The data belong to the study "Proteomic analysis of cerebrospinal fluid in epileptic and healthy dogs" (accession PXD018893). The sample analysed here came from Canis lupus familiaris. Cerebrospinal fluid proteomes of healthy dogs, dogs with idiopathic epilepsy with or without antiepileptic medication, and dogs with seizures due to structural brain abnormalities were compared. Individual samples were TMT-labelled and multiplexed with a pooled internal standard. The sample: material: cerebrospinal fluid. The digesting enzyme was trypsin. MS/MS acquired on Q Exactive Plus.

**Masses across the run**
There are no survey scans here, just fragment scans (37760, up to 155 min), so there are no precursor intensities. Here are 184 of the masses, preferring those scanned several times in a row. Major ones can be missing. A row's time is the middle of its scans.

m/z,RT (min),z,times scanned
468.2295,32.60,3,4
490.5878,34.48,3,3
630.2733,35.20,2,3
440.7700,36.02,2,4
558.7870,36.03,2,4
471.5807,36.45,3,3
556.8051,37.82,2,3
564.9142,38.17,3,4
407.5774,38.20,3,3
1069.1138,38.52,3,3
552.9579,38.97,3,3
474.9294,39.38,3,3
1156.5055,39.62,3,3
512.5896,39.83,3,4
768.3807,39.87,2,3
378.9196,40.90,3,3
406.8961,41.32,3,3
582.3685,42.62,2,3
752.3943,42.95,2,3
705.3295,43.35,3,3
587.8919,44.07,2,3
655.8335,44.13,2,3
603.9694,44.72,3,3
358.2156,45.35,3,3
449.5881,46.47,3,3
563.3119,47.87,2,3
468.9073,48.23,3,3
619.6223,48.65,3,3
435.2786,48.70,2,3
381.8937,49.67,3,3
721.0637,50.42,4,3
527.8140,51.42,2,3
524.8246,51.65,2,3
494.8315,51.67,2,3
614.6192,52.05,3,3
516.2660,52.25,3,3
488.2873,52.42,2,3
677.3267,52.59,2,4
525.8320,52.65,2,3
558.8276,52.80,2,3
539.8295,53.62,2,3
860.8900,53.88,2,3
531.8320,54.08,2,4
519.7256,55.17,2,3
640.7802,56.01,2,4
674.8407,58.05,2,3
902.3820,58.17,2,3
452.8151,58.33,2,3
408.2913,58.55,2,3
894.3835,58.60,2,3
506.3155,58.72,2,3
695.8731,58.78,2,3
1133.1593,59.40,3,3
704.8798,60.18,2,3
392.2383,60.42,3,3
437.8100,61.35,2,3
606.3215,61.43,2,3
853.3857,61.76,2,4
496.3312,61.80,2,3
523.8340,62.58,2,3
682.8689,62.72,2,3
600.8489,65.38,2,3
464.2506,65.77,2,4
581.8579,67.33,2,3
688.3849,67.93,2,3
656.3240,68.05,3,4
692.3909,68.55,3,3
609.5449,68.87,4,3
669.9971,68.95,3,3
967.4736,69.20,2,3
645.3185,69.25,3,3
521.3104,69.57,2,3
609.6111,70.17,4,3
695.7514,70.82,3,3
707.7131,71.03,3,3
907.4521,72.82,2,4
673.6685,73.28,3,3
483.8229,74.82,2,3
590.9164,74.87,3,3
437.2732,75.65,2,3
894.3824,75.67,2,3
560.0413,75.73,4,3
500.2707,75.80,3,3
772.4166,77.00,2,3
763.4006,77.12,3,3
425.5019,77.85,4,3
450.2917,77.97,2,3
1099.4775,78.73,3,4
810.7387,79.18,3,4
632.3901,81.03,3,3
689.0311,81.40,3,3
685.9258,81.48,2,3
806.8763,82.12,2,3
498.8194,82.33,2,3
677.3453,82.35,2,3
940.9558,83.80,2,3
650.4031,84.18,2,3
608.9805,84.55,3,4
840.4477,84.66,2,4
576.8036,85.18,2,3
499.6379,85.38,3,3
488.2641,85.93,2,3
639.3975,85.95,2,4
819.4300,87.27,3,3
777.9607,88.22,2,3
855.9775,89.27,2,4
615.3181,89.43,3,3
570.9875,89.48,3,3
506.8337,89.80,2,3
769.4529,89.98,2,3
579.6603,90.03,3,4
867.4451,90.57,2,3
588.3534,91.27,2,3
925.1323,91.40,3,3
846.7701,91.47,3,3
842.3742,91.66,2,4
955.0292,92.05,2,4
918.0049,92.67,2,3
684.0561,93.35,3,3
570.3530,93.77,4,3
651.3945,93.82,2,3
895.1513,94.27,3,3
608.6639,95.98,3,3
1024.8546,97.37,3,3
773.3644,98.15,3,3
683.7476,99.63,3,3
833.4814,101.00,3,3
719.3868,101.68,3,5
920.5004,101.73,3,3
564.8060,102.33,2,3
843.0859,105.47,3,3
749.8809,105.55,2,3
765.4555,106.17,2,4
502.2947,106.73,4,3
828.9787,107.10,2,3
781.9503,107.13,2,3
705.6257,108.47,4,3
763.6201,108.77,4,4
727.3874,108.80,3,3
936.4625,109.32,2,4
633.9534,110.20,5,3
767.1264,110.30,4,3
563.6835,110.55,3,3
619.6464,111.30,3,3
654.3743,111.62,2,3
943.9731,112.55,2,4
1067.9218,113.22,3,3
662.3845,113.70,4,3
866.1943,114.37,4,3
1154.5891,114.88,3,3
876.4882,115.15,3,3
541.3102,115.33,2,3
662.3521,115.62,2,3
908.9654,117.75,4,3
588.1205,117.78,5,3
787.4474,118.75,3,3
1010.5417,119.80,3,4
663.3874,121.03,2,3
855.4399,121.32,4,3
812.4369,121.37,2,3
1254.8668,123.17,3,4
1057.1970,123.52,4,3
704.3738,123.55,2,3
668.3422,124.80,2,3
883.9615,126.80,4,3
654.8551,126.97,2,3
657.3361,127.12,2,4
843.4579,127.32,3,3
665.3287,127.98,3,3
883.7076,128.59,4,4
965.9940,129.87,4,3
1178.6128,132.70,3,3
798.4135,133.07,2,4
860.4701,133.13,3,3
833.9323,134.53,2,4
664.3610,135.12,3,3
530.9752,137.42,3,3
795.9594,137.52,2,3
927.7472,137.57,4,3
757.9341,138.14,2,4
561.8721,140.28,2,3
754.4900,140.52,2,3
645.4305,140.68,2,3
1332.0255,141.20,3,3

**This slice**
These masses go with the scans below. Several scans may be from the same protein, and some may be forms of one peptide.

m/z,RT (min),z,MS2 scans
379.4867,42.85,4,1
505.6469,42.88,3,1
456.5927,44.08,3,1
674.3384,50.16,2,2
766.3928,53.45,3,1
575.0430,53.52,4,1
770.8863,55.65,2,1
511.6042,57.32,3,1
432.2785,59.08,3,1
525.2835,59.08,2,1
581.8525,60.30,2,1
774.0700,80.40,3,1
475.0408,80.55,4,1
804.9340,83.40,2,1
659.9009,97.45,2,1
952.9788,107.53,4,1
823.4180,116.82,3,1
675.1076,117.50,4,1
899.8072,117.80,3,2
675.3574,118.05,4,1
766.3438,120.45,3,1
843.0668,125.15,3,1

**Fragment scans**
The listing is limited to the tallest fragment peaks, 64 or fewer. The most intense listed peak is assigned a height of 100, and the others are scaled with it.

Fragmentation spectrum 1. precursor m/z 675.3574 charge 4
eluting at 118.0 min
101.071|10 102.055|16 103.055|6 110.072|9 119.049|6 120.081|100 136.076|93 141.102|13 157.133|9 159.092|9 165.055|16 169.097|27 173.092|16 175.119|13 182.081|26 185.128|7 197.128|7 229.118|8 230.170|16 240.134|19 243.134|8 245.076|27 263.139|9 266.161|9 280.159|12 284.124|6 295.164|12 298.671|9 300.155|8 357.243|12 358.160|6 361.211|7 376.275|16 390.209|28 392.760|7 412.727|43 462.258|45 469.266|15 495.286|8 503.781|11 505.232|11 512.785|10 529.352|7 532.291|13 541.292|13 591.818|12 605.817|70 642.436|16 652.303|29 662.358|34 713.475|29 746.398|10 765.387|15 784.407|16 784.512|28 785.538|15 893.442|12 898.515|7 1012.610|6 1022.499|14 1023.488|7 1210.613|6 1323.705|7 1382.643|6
Proposed sequence: (+229.16)-GAHTLDLSGELPAALEQIFDSQR via the M+1 peak
Confidence: 99%
Matched peaks:
m/z 101.071: imm Q
m/z 102.055: imm E
m/z 110.072: imm H
m/z 120.081: imm F
m/z 141.102: int. PA-CO
m/z 157.133: int. AL-CO
m/z 169.097: int. PA
m/z 175.119: y1
m/z 185.128: int. AL
m/z 229.118: int. LD
m/z 230.170: intact tag
m/z 240.134: int. PAA
m/z 243.134: int. EL
m/z 298.671: b4^2+
m/z 300.155: int. GEL
m/z 390.209: y3
m/z 412.727: b6^2+
m/z 469.266: b7^2+
m/z 495.286: b3
m/z 503.781: b8-H2O^2+
m/z 505.232: y4
m/z 512.785: b8^2+
m/z 532.291: b9-H2O^2+
m/z 541.292: b9^2+
m/z 605.817: b10^2+
m/z 652.303: y5
m/z 662.358: b11^2+
m/z 746.398: b13^2+
m/z 765.387: y6
m/z 893.442: y7
m/z 1022.499: y8
m/z 1210.613: b10
m/z 1323.705: b11

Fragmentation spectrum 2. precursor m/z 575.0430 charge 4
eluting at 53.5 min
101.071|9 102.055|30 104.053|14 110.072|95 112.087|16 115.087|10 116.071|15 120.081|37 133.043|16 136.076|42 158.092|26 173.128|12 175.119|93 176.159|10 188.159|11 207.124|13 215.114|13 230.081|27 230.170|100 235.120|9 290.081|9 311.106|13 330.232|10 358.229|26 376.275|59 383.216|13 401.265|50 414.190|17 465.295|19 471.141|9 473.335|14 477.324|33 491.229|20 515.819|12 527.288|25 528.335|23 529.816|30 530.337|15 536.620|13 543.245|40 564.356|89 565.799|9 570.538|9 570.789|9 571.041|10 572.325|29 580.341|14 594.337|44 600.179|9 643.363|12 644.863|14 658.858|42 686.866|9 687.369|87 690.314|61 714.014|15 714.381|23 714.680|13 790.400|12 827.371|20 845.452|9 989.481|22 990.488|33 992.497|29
Proposed sequence: (+229.16)-VK(+229.16)DQEEEGPHFC(+57.02)AHR
Confidence: 99%
Matched peaks:
m/z 101.071: imm Q
m/z 102.055: imm E
m/z 110.072: imm H
m/z 112.087: imm R-NH3
m/z 120.081: imm F
m/z 133.043: imm C(cam)
m/z 158.092: y1-NH3
m/z 175.119: y1
m/z 207.124: int. PH-CO
m/z 230.170: intact tag
m/z 235.120: int. PH
m/z 383.216: y3
m/z 401.265: b3^2+
m/z 414.190: y6^2+
m/z 465.295: b4^2+
m/z 491.229: y8^2+
m/z 529.816: b5^2+
m/z 536.620: b10^3+
m/z 543.245: y4
m/z 570.538: prec-H2O^4+
m/z 570.789: prec-NH3^4+
m/z 571.041: prec-NH3^4+ isotope
m/z 594.337: b6^2+
m/z 658.858: b7^2+
m/z 687.369: b8^2+
m/z 690.314: y5
m/z 827.371: y6

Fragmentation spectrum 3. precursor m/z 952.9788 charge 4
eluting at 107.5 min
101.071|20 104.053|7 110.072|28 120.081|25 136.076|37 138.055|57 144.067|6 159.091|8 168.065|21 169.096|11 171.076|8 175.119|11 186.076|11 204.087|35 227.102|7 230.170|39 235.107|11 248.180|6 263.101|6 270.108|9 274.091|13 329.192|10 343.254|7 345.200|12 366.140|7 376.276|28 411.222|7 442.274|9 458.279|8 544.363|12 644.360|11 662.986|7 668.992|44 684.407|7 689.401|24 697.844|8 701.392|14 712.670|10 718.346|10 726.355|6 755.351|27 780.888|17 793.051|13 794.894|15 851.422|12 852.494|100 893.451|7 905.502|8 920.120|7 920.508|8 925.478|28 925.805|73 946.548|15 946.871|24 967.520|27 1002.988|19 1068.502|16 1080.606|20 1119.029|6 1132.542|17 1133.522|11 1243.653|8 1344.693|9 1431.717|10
Proposed sequence: (+229.16)-DLWGPAASTHEGHITSDMQLSTYLDPALELGPR via the M+1 peak
Confidence: 99%
Matched peaks:
m/z 101.071: imm Q
m/z 104.053: imm M
m/z 110.072: imm H
m/z 136.076: imm Y
m/z 159.091: imm W
m/z 169.096: int. PA
m/z 175.119: y1
m/z 230.170: intact tag
m/z 329.192: y3
m/z 345.200: b1
m/z 411.222: int. PALE
m/z 442.274: y4
m/z 458.279: b2
m/z 644.360: b3
m/z 668.992: b17^3+
m/z 684.407: y6
m/z 697.844: b11^2+
m/z 701.392: b4
m/z 712.670: b18^3+
m/z 726.355: b12^2+
m/z 755.351: b19^3+
m/z 793.051: b20^3+
m/z 794.894: b13^2+
m/z 851.422: b14^2+
m/z 852.494: y8
m/z 893.451: y16-H2O^2+
m/z 967.520: y9
m/z 1002.988: b17^2+
m/z 1068.502: b18^2+
m/z 1080.606: y10
m/z 1132.542: b19^2+
m/z 1243.653: y11
m/z 1344.693: y12

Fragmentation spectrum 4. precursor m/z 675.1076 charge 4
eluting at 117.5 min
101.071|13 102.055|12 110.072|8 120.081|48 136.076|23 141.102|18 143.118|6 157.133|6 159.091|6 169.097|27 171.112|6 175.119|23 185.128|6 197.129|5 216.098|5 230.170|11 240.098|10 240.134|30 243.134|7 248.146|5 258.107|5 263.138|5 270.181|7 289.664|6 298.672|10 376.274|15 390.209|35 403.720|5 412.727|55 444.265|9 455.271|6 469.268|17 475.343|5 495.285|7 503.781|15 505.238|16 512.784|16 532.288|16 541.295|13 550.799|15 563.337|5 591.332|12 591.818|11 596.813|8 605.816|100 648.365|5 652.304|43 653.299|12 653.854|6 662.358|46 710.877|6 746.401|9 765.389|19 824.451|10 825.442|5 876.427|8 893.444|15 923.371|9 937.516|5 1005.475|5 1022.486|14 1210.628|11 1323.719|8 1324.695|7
Proposed sequence: (+229.16)-GAHTLDLSGELPAALEQIFDSQR
Confidence: 99%
Matched peaks:
m/z 101.071: imm Q
m/z 102.055: imm E
m/z 110.072: imm H
m/z 120.081: imm F
m/z 141.102: int. PA-CO
m/z 157.133: int. AL-CO
m/z 169.097: int. PA
m/z 175.119: y1
m/z 185.128: int. AL
m/z 216.098: int. SQ
m/z 230.170: intact tag
m/z 240.098: int. EQ-H2O
m/z 240.134: int. PAA
m/z 243.134: int. EL
m/z 248.146: b3^2+
m/z 258.107: int. EQ
m/z 289.664: b4-H2O^2+
m/z 298.672: b4^2+
m/z 390.209: y3
m/z 403.720: b6-H2O^2+
m/z 412.727: b6^2+
m/z 469.268: b7^2+
m/z 495.285: b3
m/z 503.781: b8-H2O^2+
m/z 505.238: y4
m/z 512.784: b8^2+
m/z 532.288: b9-H2O^2+
m/z 541.295: b9^2+
m/z 596.813: b10-H2O^2+
m/z 605.816: b10^2+
m/z 652.304: y5
m/z 662.358: b11^2+
m/z 710.877: b12^2+
m/z 746.401: b13^2+
m/z 765.389: y6
m/z 824.451: b6
m/z 876.427: y7-NH3
m/z 893.444: y7
m/z 937.516: b7
m/z 1005.475: y8-NH3
m/z 1022.486: y8
m/z 1210.628: b10
m/z 1323.719: b11

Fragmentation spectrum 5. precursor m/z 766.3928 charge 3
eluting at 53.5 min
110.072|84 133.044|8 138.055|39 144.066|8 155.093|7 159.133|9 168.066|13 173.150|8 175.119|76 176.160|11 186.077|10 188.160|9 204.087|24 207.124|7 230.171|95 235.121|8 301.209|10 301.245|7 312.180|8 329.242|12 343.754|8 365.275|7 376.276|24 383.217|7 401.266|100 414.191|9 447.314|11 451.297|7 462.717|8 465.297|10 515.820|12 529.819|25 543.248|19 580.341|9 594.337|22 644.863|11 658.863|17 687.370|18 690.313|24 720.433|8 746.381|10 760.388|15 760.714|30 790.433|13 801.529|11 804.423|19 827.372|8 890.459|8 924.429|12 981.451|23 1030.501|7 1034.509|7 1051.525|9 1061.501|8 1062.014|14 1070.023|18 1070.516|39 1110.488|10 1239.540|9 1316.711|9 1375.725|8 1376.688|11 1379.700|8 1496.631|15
Same neutral mass as scan 2, in a different charge state and at about the same time. Shared peaks include scan 2's b7^2+, b8^2+, y1, y3, y4, y5, y6 and y6^2+.
Proposed sequence: (+229.16)-VK(+229.16)DQEEEGPHFC(+57.02)AHR
Confidence: 90%
Matched peaks:
m/z 110.072: imm H
m/z 133.044: imm C(cam)
m/z 175.119: y1
m/z 207.124: int. PH-CO
m/z 230.171: intact tag
m/z 235.121: int. PH
m/z 301.245: a1
m/z 312.180: y2
m/z 329.242: b1
m/z 343.754: b2^2+
m/z 383.217: y3
m/z 401.266: b3^2+
m/z 414.191: y6^2+
m/z 462.717: y7^2+
m/z 465.297: b4^2+
m/z 529.819: b5^2+
m/z 543.248: y4
m/z 594.337: b6^2+
m/z 658.863: b7^2+
m/z 687.370: b8^2+
m/z 690.313: y5
m/z 760.388: prec-H2O^3+
m/z 760.714: prec-NH3^3+
m/z 801.529: b3
m/z 804.423: b10^2+
m/z 827.372: y6
m/z 924.429: y7
m/z 981.451: y8
m/z 1062.014: b14^2+
m/z 1110.488: y9
m/z 1239.540: y10
m/z 1316.711: b7
m/z 1496.631: y12

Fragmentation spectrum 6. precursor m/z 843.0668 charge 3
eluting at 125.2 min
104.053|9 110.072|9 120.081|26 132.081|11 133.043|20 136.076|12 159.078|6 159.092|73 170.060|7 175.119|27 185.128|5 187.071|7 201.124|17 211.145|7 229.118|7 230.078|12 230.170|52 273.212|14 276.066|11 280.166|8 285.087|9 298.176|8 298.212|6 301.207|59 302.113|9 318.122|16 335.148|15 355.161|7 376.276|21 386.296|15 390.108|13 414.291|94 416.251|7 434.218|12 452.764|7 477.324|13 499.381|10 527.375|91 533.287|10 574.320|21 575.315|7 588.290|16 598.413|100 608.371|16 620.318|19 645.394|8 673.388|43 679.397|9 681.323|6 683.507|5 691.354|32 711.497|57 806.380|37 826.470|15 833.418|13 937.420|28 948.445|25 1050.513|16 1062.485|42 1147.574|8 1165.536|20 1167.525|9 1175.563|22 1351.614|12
Proposed sequence: (+229.16)-WGTVC(+57.02)DNLWDLMDASVVC(+57.02)R via the M+1 peak
Confidence: 99%
Matched peaks:
m/z 104.053: imm M
m/z 133.043: imm C(cam)
m/z 159.092: imm W
m/z 175.119: y1
m/z 230.170: intact tag
m/z 318.122: y2-NH3
m/z 335.148: y2
m/z 390.108: int. C(+57.02)DN
m/z 416.251: b1
m/z 434.218: y3
m/z 533.287: y4
m/z 574.320: b3
m/z 620.318: y5
m/z 645.394: a4
m/z 673.388: b4
m/z 691.354: y6
m/z 806.380: y7
m/z 833.418: b5
m/z 937.420: y8
m/z 948.445: b6
m/z 1050.513: y9
m/z 1062.485: b7
m/z 1147.574: a8
m/z 1165.536: y10
m/z 1175.563: b8
m/z 1351.614: y11

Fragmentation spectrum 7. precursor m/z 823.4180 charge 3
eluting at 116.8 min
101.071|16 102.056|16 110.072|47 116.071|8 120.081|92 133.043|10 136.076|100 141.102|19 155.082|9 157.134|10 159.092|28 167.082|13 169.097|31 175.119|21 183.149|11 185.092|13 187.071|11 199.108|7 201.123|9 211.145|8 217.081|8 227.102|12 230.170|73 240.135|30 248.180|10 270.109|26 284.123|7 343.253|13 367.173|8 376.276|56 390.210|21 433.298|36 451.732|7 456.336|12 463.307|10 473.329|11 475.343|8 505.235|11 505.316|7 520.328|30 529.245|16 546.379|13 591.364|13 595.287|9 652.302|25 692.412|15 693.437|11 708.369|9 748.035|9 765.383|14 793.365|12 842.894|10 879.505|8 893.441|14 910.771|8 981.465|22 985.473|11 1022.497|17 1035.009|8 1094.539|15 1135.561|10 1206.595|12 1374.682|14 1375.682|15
Against scan 4, the neutral mass is about 229.17 Da lighter. Shared peaks include that scan's y1, y3, y4, y5, y6, y7 and y8. Moved by the same mass: scan 4's b6 to 595.287, b10 to 981.465, b11 to 1094.539.
Proposed sequence: GAHTLDLSGELPAALEQIFDSQR
Confidence: 99%
Matched peaks:
m/z 101.071: a2
m/z 102.056: imm E
m/z 110.072: imm H
m/z 120.081: imm F
m/z 175.119: y1
m/z 240.135: int. PAA
m/z 367.173: b4
m/z 390.210: y3
m/z 505.235: y4
m/z 595.287: b6
m/z 652.302: y5
m/z 708.369: b7
m/z 765.383: y6
m/z 893.441: y7
m/z 981.465: b10
m/z 1022.497: y8
m/z 1094.539: b11
m/z 1135.561: y9
m/z 1206.595: y10
m/z 1374.682: y12
m/z 1375.682: y12 isotope

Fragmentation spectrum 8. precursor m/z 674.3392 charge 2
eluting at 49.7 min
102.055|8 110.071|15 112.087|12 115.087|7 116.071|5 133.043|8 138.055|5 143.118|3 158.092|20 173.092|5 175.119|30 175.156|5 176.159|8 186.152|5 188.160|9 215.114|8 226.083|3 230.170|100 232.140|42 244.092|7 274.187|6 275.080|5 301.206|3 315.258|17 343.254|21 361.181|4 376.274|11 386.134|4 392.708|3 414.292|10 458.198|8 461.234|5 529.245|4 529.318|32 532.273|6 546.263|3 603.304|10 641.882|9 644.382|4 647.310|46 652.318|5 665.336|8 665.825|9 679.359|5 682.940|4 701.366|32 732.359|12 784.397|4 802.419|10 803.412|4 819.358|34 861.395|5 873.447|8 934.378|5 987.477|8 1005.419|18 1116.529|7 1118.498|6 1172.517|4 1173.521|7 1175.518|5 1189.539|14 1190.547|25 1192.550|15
Proposed sequence: (+229.16)-LAN(+0.98)GDTANEGR
Confidence: 99%
Matched peaks:
m/z 102.055: imm E
m/z 112.087: imm R-NH3
m/z 158.092: y1-NH3
m/z 173.092: int. TA
m/z 175.119: y1
m/z 215.114: y2-NH3
m/z 226.083: int. NE-H2O
m/z 230.170: intact tag
m/z 232.140: y2
m/z 244.092: int. NE
m/z 315.258: a1
m/z 343.254: b1
m/z 361.181: y3
m/z 414.292: b2
m/z 458.198: y4-NH3
m/z 529.318: b3
m/z 546.263: y5
m/z 647.310: y6
m/z 665.336: prec-H2O^2+
m/z 665.825: prec-NH3^2+
m/z 701.366: b5
m/z 784.397: b6-H2O
m/z 802.419: b6
m/z 819.358: y8
m/z 873.447: b7
m/z 934.378: y9
m/z 1005.419: y10
m/z 1116.529: b9

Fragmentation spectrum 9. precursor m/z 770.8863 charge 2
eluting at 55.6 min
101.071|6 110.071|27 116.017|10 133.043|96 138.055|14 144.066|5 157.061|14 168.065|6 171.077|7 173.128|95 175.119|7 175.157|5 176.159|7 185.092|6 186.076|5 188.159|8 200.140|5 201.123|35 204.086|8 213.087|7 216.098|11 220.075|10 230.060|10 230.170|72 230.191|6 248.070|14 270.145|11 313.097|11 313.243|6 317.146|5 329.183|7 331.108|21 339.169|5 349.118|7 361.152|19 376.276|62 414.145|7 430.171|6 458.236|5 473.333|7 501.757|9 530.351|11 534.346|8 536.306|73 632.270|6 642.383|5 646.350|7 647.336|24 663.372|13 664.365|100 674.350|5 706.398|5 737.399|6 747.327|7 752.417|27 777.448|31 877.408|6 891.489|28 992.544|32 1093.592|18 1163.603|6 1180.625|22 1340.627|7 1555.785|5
Proposed sequence: SIC(+57.02)STTNIQC(+57.02)K(+229.16)
Confidence: 99%
Matched peaks:
m/z 101.071: imm Q
m/z 133.043: imm C(cam)
m/z 173.128: a2
m/z 201.123: b2
m/z 216.098: int. TN
m/z 220.075: int. C(+57.02)S-CO
m/z 230.060: int. C(+57.02)S-H2O
m/z 230.170: intact tag
m/z 248.070: int. C(+57.02)S
m/z 317.146: int. TTN
m/z 329.183: int. TNI
m/z 331.108: int. C(+57.02)ST-H2O
m/z 349.118: int. C(+57.02)ST
m/z 361.152: b3
m/z 376.276: y1
m/z 430.171: b4-H2O
m/z 536.306: y2
m/z 632.270: b6-H2O
m/z 646.350: y3-H2O
m/z 647.336: y3-NH3
m/z 664.365: y3
m/z 777.448: y4
m/z 877.408: b8
m/z 891.489: y5
m/z 992.544: y6
m/z 1093.592: y7
m/z 1163.603: y8-NH3
m/z 1180.625: y8

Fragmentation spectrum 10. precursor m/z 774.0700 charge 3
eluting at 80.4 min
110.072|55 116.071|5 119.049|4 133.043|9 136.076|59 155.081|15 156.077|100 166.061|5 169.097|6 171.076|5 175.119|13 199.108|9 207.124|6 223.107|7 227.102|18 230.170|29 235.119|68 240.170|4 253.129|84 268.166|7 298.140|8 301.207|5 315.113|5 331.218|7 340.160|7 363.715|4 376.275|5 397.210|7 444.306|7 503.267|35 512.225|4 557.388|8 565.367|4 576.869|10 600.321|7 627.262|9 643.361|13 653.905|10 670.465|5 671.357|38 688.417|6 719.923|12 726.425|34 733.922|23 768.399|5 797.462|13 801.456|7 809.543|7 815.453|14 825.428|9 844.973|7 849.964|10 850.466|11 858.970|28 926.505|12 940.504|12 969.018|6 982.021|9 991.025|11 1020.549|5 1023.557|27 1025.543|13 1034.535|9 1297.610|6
Proposed sequence: (+229.16)-HVVIAC(+57.02)EGDPELPVHFDR via the M+1 peak
Confidence: 15%
Alternatives: (+229.16)-GC(+57.02)ARADRPPVEPHM(+15.99)GVIGR, 15%; another sequence or form, 70%
Matched peaks (top candidate):
m/z 110.072: imm H
m/z 133.043: imm C(cam)
m/z 175.119: y1
m/z 230.170: intact tag
m/z 565.367: b3
m/z 1020.549: b7-H2O

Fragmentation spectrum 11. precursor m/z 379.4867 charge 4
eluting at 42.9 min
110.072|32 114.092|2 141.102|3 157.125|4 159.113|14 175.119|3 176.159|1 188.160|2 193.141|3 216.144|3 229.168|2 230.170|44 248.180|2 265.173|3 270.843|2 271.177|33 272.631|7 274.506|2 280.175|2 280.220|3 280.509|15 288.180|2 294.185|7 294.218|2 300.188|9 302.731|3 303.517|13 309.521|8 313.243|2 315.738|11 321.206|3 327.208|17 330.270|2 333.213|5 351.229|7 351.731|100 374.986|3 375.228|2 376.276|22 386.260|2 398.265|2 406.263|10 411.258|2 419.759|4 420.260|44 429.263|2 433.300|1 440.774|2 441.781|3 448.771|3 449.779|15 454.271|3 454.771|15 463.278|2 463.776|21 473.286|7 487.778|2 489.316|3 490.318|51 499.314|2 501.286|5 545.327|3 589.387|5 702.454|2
Proposed sequence: (+229.16)-K(+229.16)DHSVNK(+229.16)
Confidence: 99%
Matched peaks:
m/z 110.072: imm H
m/z 230.170: intact tag
m/z 280.509: b3^3+
m/z 294.218: b1^2+
m/z 309.521: b4^3+
m/z 351.731: b2^2+
m/z 374.986: prec-H2O^4+
m/z 375.228: prec-NH3^4+
m/z 376.276: y1
m/z 411.258: b3-H2O^2+
m/z 420.260: b3^2+
m/z 454.771: b4-H2O^2+
m/z 463.776: b4^2+
m/z 490.318: y2
m/z 589.387: y3
m/z 702.454: b2

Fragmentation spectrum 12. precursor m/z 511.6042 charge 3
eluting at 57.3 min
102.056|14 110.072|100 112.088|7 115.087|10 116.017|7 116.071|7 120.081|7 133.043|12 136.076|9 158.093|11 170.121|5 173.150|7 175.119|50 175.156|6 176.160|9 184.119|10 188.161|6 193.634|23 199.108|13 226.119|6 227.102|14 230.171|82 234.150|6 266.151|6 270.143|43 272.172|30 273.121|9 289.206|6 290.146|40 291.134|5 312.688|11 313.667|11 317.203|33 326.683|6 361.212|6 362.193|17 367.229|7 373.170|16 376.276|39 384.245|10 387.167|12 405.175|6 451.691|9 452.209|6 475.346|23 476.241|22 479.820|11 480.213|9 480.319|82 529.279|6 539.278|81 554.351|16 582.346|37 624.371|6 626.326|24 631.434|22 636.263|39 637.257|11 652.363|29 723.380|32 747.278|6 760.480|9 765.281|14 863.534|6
Proposed sequence: (+229.16)-MN(+0.98)C(+57.02)HEGVVK(+229.16)
Confidence: 95%
Matched peaks:
m/z 102.056: imm E
m/z 110.072: imm H
m/z 133.043: imm C(cam)
m/z 230.171: intact tag
m/z 361.212: b1
m/z 376.276: y1
m/z 387.167: b4^2+
m/z 451.691: b5^2+
m/z 475.346: y2
m/z 476.241: b2
m/z 529.279: y7^2+
m/z 631.434: y4
m/z 636.263: b3
m/z 760.480: y5

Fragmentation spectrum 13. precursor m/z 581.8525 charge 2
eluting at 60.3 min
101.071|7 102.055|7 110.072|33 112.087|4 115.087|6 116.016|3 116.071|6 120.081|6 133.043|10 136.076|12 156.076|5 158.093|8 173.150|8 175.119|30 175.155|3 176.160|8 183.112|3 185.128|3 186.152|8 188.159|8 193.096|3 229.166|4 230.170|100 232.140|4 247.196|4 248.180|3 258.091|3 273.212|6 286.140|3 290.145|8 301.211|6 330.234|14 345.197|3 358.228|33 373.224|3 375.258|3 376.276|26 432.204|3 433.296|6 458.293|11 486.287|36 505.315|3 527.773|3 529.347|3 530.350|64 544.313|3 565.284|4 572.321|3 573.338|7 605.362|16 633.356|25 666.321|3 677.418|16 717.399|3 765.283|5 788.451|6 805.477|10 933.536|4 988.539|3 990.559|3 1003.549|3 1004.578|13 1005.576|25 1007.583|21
Proposed sequence: (+229.16)-GAAGFPGK(+229.16)
Confidence: 50%
Alternatives: (+229.16)-GAAFGPGK(+229.16), 25%; another sequence or form, 25%
Matched peaks (top candidate):
m/z 120.081: imm F
m/z 230.170: intact tag
m/z 330.234: a2
m/z 358.228: b2
m/z 376.276: y1
m/z 433.296: y2
m/z 458.293: a4
m/z 486.287: b4
m/z 530.350: y3
m/z 573.338: prec-NH3^2+
m/z 605.362: a5
m/z 633.356: b5
m/z 677.418: y4
m/z 788.451: y6-NH3
m/z 805.477: y6

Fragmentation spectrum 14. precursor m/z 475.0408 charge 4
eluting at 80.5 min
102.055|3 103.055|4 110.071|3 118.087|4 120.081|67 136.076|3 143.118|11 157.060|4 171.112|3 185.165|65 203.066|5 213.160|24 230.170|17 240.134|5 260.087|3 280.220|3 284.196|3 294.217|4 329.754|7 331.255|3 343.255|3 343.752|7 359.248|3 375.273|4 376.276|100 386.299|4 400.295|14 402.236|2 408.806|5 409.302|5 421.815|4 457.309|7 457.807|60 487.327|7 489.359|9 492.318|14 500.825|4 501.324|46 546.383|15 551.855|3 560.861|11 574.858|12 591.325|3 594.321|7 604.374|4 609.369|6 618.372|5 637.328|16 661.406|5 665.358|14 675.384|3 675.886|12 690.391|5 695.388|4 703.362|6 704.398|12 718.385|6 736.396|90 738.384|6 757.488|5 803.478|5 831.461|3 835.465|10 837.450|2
Proposed sequence: (+229.16)-K(+229.16)VLDDLTM(+15.99)QK(+229.16) via the M+3 peak
Confidence: 95%
Matched peaks:
m/z 230.170: intact tag
m/z 294.217: b1^2+
m/z 343.752: b2^2+
m/z 359.248: y1-NH3
m/z 376.276: y1
m/z 400.295: b3^2+
m/z 457.807: b4^2+

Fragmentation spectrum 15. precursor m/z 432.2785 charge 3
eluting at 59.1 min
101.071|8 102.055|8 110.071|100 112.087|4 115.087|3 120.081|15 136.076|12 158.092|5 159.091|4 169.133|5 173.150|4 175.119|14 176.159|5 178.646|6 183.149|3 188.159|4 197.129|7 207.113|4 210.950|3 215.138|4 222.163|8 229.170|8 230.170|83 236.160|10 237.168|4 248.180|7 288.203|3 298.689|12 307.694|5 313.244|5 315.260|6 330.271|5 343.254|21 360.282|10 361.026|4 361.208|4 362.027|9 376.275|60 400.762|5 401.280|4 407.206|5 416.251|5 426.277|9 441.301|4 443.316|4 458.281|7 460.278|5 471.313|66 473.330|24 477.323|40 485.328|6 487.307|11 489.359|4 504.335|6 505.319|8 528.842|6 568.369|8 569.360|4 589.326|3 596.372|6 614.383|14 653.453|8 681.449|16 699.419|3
Proposed sequence: (+229.16)-LQPLHTK(+229.16)
Confidence: 99%
Matched peaks:
m/z 101.071: imm Q
m/z 110.071: imm H
m/z 230.170: intact tag
m/z 298.689: y3-H2O^2+
m/z 307.694: y3^2+
m/z 315.260: a1
m/z 343.254: b1
m/z 376.275: y1
m/z 426.277: prec-H2O^3+
m/z 443.316: a2
m/z 460.278: b6^2+
m/z 471.313: b2
m/z 477.323: y2
m/z 568.369: b3
m/z 596.372: y3-H2O
m/z 614.383: y3
m/z 653.453: a4
m/z 681.449: b4

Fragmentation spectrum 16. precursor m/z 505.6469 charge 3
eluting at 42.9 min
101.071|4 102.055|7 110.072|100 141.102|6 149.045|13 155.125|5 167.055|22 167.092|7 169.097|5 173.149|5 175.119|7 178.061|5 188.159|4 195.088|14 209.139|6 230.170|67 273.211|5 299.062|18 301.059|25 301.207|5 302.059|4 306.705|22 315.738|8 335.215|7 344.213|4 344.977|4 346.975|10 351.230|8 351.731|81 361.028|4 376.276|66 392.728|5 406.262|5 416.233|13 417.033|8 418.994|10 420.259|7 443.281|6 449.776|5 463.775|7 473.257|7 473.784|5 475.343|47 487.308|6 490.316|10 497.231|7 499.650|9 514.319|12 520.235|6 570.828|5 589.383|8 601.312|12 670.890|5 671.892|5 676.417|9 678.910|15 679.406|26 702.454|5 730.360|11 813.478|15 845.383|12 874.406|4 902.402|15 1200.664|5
Same neutral mass as scan 11, at another charge and at about the same time. Shared peaks include that scan's b2, b2^2+, b3^2+, b4^2+, y1, y2 and y3.
Proposed sequence: (+229.16)-K(+229.16)DHSVNK(+229.16)
Confidence: 99%
Matched peaks:
m/z 110.072: imm H
m/z 230.170: intact tag
m/z 351.731: b2^2+
m/z 376.276: y1
m/z 420.259: b3^2+
m/z 463.775: b4^2+
m/z 490.316: y2
m/z 589.383: y3
m/z 676.417: y4
m/z 702.454: b2
m/z 813.478: y5

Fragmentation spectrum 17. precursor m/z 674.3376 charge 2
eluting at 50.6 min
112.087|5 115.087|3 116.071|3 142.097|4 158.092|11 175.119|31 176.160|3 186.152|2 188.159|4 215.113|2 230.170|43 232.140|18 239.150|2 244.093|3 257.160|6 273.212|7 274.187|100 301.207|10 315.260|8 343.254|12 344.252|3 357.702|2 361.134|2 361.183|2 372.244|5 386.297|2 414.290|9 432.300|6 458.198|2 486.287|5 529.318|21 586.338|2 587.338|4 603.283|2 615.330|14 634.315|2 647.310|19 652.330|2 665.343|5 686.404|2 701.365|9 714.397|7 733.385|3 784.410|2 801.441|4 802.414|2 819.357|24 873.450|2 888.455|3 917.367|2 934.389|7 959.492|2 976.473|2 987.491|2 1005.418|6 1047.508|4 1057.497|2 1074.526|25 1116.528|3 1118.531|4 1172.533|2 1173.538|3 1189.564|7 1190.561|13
Same precursor as scan 8. Shared peaks include that scan's b9, y1, y2, y3, y6, y8, y9 and y10.
Proposed sequence: (+229.16)-LAN(+0.98)GDTANEGR
Confidence: 99%
Matched peaks:
m/z 112.087: imm R-NH3
m/z 158.092: y1-NH3
m/z 175.119: y1
m/z 215.113: y2-NH3
m/z 230.170: intact tag
m/z 232.140: y2
m/z 244.093: int. AN(+0.98)G
m/z 315.260: a1
m/z 343.254: b1
m/z 361.183: y3
m/z 386.297: a2
m/z 414.290: b2
m/z 458.198: y4-NH3
m/z 529.318: b3
m/z 586.338: b4
m/z 647.310: y6
m/z 701.365: b5
m/z 784.410: b6-H2O
m/z 802.414: b6
m/z 819.357: y8
m/z 873.450: b7
m/z 934.389: y9
m/z 959.492: a8
m/z 987.491: b8
m/z 1005.418: y10
m/z 1116.528: b9

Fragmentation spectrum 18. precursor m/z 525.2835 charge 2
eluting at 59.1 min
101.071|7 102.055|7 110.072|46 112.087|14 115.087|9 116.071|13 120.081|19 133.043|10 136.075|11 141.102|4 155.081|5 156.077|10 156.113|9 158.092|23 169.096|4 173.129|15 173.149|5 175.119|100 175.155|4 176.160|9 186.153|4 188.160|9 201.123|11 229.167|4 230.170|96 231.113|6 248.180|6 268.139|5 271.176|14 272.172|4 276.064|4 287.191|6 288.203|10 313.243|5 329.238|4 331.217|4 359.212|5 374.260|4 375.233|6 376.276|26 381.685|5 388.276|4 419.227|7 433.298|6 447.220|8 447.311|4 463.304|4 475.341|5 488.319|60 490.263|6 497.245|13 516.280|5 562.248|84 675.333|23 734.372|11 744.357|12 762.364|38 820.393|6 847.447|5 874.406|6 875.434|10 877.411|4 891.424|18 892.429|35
Proposed sequence: (+229.16)-GC(+57.02)DLSIR
Confidence: 99%
Matched peaks:
m/z 112.087: imm R-NH3
m/z 133.043: imm C(cam)
m/z 158.092: y1-NH3
m/z 173.129: int. LS-CO
m/z 175.119: y1
m/z 201.123: int. LS
m/z 230.170: intact tag
m/z 271.176: y2-NH3
m/z 276.064: int. C(+57.02)D
m/z 287.191: b1
m/z 288.203: y2
m/z 375.233: y3
m/z 419.227: a2
m/z 447.220: b2
m/z 488.319: y4
m/z 516.280: prec-H2O^2+
m/z 562.248: b3
m/z 675.333: b4
m/z 734.372: a5
m/z 744.357: b5-H2O
m/z 762.364: b5

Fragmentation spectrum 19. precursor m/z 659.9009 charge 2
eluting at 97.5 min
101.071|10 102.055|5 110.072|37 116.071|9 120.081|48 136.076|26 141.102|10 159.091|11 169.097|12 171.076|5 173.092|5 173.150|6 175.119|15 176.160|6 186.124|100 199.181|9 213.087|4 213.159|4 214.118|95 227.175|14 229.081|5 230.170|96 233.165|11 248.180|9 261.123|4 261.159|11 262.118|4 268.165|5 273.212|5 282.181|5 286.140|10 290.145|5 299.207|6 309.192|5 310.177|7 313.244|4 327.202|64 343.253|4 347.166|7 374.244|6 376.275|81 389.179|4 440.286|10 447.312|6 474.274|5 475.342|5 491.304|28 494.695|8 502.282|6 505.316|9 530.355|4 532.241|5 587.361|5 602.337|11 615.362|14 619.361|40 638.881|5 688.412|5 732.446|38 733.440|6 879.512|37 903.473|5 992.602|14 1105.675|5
Proposed sequence: NVLLFLQDK(+229.16)
Confidence: 99%
Matched peaks:
m/z 101.071: imm Q
m/z 120.081: imm F
m/z 186.124: a2
m/z 199.181: int. LL-CO
m/z 213.159: int. VL
m/z 214.118: b2
m/z 227.175: int. LL
m/z 230.170: intact tag
m/z 233.165: int. LF-CO
m/z 261.159: int. LF
m/z 299.207: a3
m/z 309.192: b3-H2O
m/z 310.177: b3-NH3
m/z 327.202: b3
m/z 374.244: int. LLF
m/z 376.275: y1
m/z 440.286: b4
m/z 474.274: y2-NH3
m/z 491.304: y2
m/z 602.337: y3-NH3
m/z 619.361: y3
m/z 732.446: y4
m/z 879.512: y5
m/z 992.602: y6
m/z 1105.675: y7

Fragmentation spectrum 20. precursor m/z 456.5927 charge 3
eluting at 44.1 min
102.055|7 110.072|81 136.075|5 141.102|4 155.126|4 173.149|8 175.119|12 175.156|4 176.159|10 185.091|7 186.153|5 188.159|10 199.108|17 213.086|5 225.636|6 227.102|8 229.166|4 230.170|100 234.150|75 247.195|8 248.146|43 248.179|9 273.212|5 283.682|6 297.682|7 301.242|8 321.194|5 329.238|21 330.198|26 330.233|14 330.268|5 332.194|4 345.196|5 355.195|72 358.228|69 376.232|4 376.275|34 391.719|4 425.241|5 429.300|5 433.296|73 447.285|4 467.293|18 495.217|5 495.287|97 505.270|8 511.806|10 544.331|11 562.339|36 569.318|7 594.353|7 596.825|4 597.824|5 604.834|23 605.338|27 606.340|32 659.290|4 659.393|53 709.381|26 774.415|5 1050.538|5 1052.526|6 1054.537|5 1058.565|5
Proposed sequence: (+229.16)-QHVDPEGK(+229.16)
Confidence: 99%
Matched peaks:
m/z 102.055: imm E
m/z 110.072: imm H
m/z 185.091: int. DP-CO
m/z 199.108: int. PE-CO
m/z 213.086: int. DP
m/z 227.102: int. PE
m/z 230.170: intact tag
m/z 248.146: b2^2+
m/z 297.682: b3^2+
m/z 321.194: y4-H2O^2+
m/z 330.198: y4^2+
m/z 330.233: a1
m/z 355.195: b4^2+
m/z 358.228: b1
m/z 376.275: y1
m/z 433.296: y2
m/z 467.293: a2
m/z 495.287: b2
m/z 544.331: y3-H2O
m/z 562.339: y3
m/z 594.353: b3
m/z 659.393: y4
m/z 709.381: b4
m/z 774.415: y5

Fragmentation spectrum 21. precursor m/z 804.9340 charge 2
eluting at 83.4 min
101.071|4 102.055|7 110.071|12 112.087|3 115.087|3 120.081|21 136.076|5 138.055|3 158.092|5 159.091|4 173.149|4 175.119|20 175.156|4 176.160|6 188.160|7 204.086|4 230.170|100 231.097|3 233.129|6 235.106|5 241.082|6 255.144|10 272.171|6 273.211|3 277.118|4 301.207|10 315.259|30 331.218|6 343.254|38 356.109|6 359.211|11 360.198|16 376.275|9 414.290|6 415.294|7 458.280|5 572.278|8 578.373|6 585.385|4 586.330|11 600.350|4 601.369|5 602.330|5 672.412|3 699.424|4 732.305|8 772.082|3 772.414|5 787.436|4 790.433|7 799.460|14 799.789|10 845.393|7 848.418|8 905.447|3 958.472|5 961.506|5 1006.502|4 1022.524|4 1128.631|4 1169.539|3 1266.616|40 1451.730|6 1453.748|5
Proposed sequence: (+229.16)-LPYTSSSGLMAPR
Confidence: 99%
Matched peaks:
m/z 112.087: imm R-NH3
m/z 136.076: imm Y
m/z 158.092: y1-NH3
m/z 175.119: y1
m/z 230.170: intact tag
m/z 255.144: y2-NH3
m/z 272.171: y2
m/z 315.259: a1
m/z 343.254: b1
m/z 905.447: y9
m/z 1006.502: y10
m/z 1022.524: b8
m/z 1266.616: y12

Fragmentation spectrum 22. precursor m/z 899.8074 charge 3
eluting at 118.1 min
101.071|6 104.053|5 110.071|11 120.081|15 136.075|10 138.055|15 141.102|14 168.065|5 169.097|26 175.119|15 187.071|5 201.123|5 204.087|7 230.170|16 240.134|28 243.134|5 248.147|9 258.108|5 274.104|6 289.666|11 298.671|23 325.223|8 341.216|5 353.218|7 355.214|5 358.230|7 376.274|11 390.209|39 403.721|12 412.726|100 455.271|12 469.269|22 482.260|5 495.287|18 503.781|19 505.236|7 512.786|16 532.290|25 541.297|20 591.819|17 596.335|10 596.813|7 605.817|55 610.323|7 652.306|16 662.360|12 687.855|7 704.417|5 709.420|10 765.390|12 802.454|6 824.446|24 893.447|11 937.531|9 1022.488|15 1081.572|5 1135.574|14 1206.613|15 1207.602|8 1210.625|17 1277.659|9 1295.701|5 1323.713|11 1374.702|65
The same neutral mass as scan 4, in a different charge state. Shared peaks include scan 4's b11^2+, y1, y3, y4, y5, y6, y7 and y8.
Proposed sequence: (+229.16)-GAHTLDLSGELPAALEQIFDSQR
Confidence: 99%
Matched peaks:
m/z 101.071: imm Q
m/z 110.071: imm H
m/z 120.081: imm F
m/z 141.102: int. PA-CO
m/z 169.097: int. PA
m/z 175.119: y1
m/z 187.071: int. GE
m/z 201.123: int. LS
m/z 230.170: intact tag
m/z 240.134: int. PAA
m/z 243.134: int. EL
m/z 248.147: b3^2+
m/z 258.108: int. EQ
m/z 274.104: int. SGE
m/z 289.666: b4-H2O^2+
m/z 298.671: b4^2+
m/z 353.218: int. LPAA
m/z 355.214: b5^2+
m/z 358.230: b2
m/z 390.209: y3
m/z 403.721: b6-H2O^2+
m/z 412.726: b6^2+
m/z 469.269: b7^2+
m/z 482.260: int. PAALE
m/z 495.287: b3
m/z 503.781: b8-H2O^2+
m/z 505.236: y4
m/z 512.786: b8^2+
m/z 532.290: b9-H2O^2+
m/z 541.297: b9^2+
m/z 596.335: b4
m/z 596.813: b10-H2O^2+
m/z 605.817: b10^2+
m/z 610.323: int. PAALEQ
m/z 652.306: y5
m/z 662.360: b11^2+
m/z 687.855: y12^2+
m/z 709.420: b5
m/z 765.390: y6
m/z 824.446: b6
m/z 893.447: y7
m/z 937.531: b7
m/z 1022.488: y8
m/z 1135.574: y9
m/z 1206.613: y10
m/z 1210.625: b10
m/z 1277.659: y11
m/z 1323.713: b11
m/z 1374.702: y12

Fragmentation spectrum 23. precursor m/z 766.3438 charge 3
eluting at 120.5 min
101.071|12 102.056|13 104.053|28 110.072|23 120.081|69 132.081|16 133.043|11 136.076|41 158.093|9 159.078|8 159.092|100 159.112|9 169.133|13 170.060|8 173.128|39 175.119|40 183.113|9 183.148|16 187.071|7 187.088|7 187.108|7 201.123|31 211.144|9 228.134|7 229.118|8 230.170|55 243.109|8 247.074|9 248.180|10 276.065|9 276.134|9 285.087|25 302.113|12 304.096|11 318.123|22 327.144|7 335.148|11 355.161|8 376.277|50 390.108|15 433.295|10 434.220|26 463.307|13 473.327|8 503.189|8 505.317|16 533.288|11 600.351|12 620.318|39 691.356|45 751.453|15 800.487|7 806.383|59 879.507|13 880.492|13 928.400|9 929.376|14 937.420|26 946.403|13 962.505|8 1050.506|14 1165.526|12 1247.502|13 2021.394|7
Proposed sequence: WGTVC(+57.02)DNLWDLMDASVVC(+57.02)R
Confidence: 99%
Matched peaks:
m/z 104.053: imm M
m/z 133.043: imm C(cam)
m/z 158.093: y1-NH3
m/z 159.078: int. GT
m/z 159.092: imm W
m/z 159.112: int. SV-CO
m/z 173.128: int. TV-CO
m/z 175.119: y1
m/z 183.113: int. TV-H2O
m/z 187.071: int. DA
m/z 187.108: int. SV
m/z 201.123: int. TV
m/z 228.134: int. NL
m/z 229.118: int. DL
m/z 247.074: int. MD
m/z 276.065: int. C(+57.02)D
m/z 302.113: int. WD
m/z 318.123: y2-NH3
m/z 327.144: b3-H2O
m/z 335.148: y2
m/z 390.108: int. C(+57.02)DN
m/z 434.220: y3
m/z 503.189: int. C(+57.02)DNL
m/z 533.288: y4
m/z 620.318: y5
m/z 691.356: y6
m/z 806.383: y7
m/z 928.400: b8-H2O
m/z 929.376: b8-NH3
m/z 937.420: y8
m/z 946.403: b8
m/z 1050.506: y9
m/z 1165.526: y10
m/z 1247.502: b10

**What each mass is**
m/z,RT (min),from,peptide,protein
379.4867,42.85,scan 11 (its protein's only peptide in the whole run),(+229.16)-K(+229.16)DHSVNK(+229.16),LY6H (rests on one peptide)
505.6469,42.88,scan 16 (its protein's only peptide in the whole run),(+229.16)-K(+229.16)DHSVNK(+229.16),LY6H (rests on one peptide)
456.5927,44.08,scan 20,(+229.16)-QHVDPEGK(+229.16),RNASE4
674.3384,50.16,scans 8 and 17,(+229.16)-LAN(+0.98)GDTANEGR,CANT1
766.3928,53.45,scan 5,(+229.16)-VK(+229.16)DQEEEGPHFC(+57.02)AHR,CANT1
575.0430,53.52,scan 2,(+229.16)-VK(+229.16)DQEEEGPHFC(+57.02)AHR,CANT1
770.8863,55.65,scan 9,SIC(+57.02)STTNIQC(+57.02)K(+229.16),RNASE4
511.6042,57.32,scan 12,(+229.16)-MN(+0.98)C(+57.02)HEGVVK(+229.16),RNASE4
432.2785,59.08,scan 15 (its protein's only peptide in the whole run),(+229.16)-LQPLHTK(+229.16),IGFBP3 (rests on one peptide)
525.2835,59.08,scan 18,(+229.16)-GC(+57.02)DLSIR,CANT1
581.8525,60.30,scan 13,(+229.16)-GAAGFPGK(+229.16) (uncertain),-
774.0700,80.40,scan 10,(+229.16)-HVVIAC(+57.02)EGDPELPVHFDR via the M+1 peak (only a guess),"RNASE4, if the peptide is right"
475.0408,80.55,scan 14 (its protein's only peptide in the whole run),(+229.16)-K(+229.16)VLDDLTM(+15.99)QK(+229.16) via the M+3 peak,KRT9 (or a close relative) (rests on one peptide)
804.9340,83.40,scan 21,(+229.16)-LPYTSSSGLMAPR,ATP6AP1
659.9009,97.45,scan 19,NVLLFLQDK(+229.16),ATP6AP1
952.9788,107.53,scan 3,(+229.16)-DLWGPAASTHEGHITSDMQLSTYLDPALELGPR via the M+1 peak,ATP6AP1
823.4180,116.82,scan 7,GAHTLDLSGELPAALEQIFDSQR,CANT1
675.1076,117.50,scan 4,(+229.16)-GAHTLDLSGELPAALEQIFDSQR,CANT1
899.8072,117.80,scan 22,(+229.16)-GAHTLDLSGELPAALEQIFDSQR,CANT1
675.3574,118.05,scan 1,(+229.16)-GAHTLDLSGELPAALEQIFDSQR via the M+1 peak,CANT1
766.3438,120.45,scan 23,WGTVC(+57.02)DNLWDLMDASVVC(+57.02)R,CANT1
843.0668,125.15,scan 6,(+229.16)-WGTVC(+57.02)DNLWDLMDASVVC(+57.02)R via the M+1 peak,CANT1

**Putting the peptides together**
- Scans 1, 2, 4, 5, 6, 7, 8, 17, 18, 22 and 23: 5 peptides of Galectin-3-binding protein (CANT1, A0A8C0RWJ2). These scans cover residues 403-413, 422-440, 506-535 and 538-552 of its 936 residues.
- Scans 3, 19 and 21: 3 peptides of ATPase H+ transporting accessory protein 1 (ATP6AP1, A0A8I3QRA4). These scans cover residues 49-90 and 177-189 of its 466 residues.
- Scans 9, 12 and 20: 3 peptides of Ribonuclease 4 (RNASE4, A0A8C0S9L2). These scans cover residues 202-209, 246-256 and 260-268 of its 310 residues. Scan 10 may belong here too.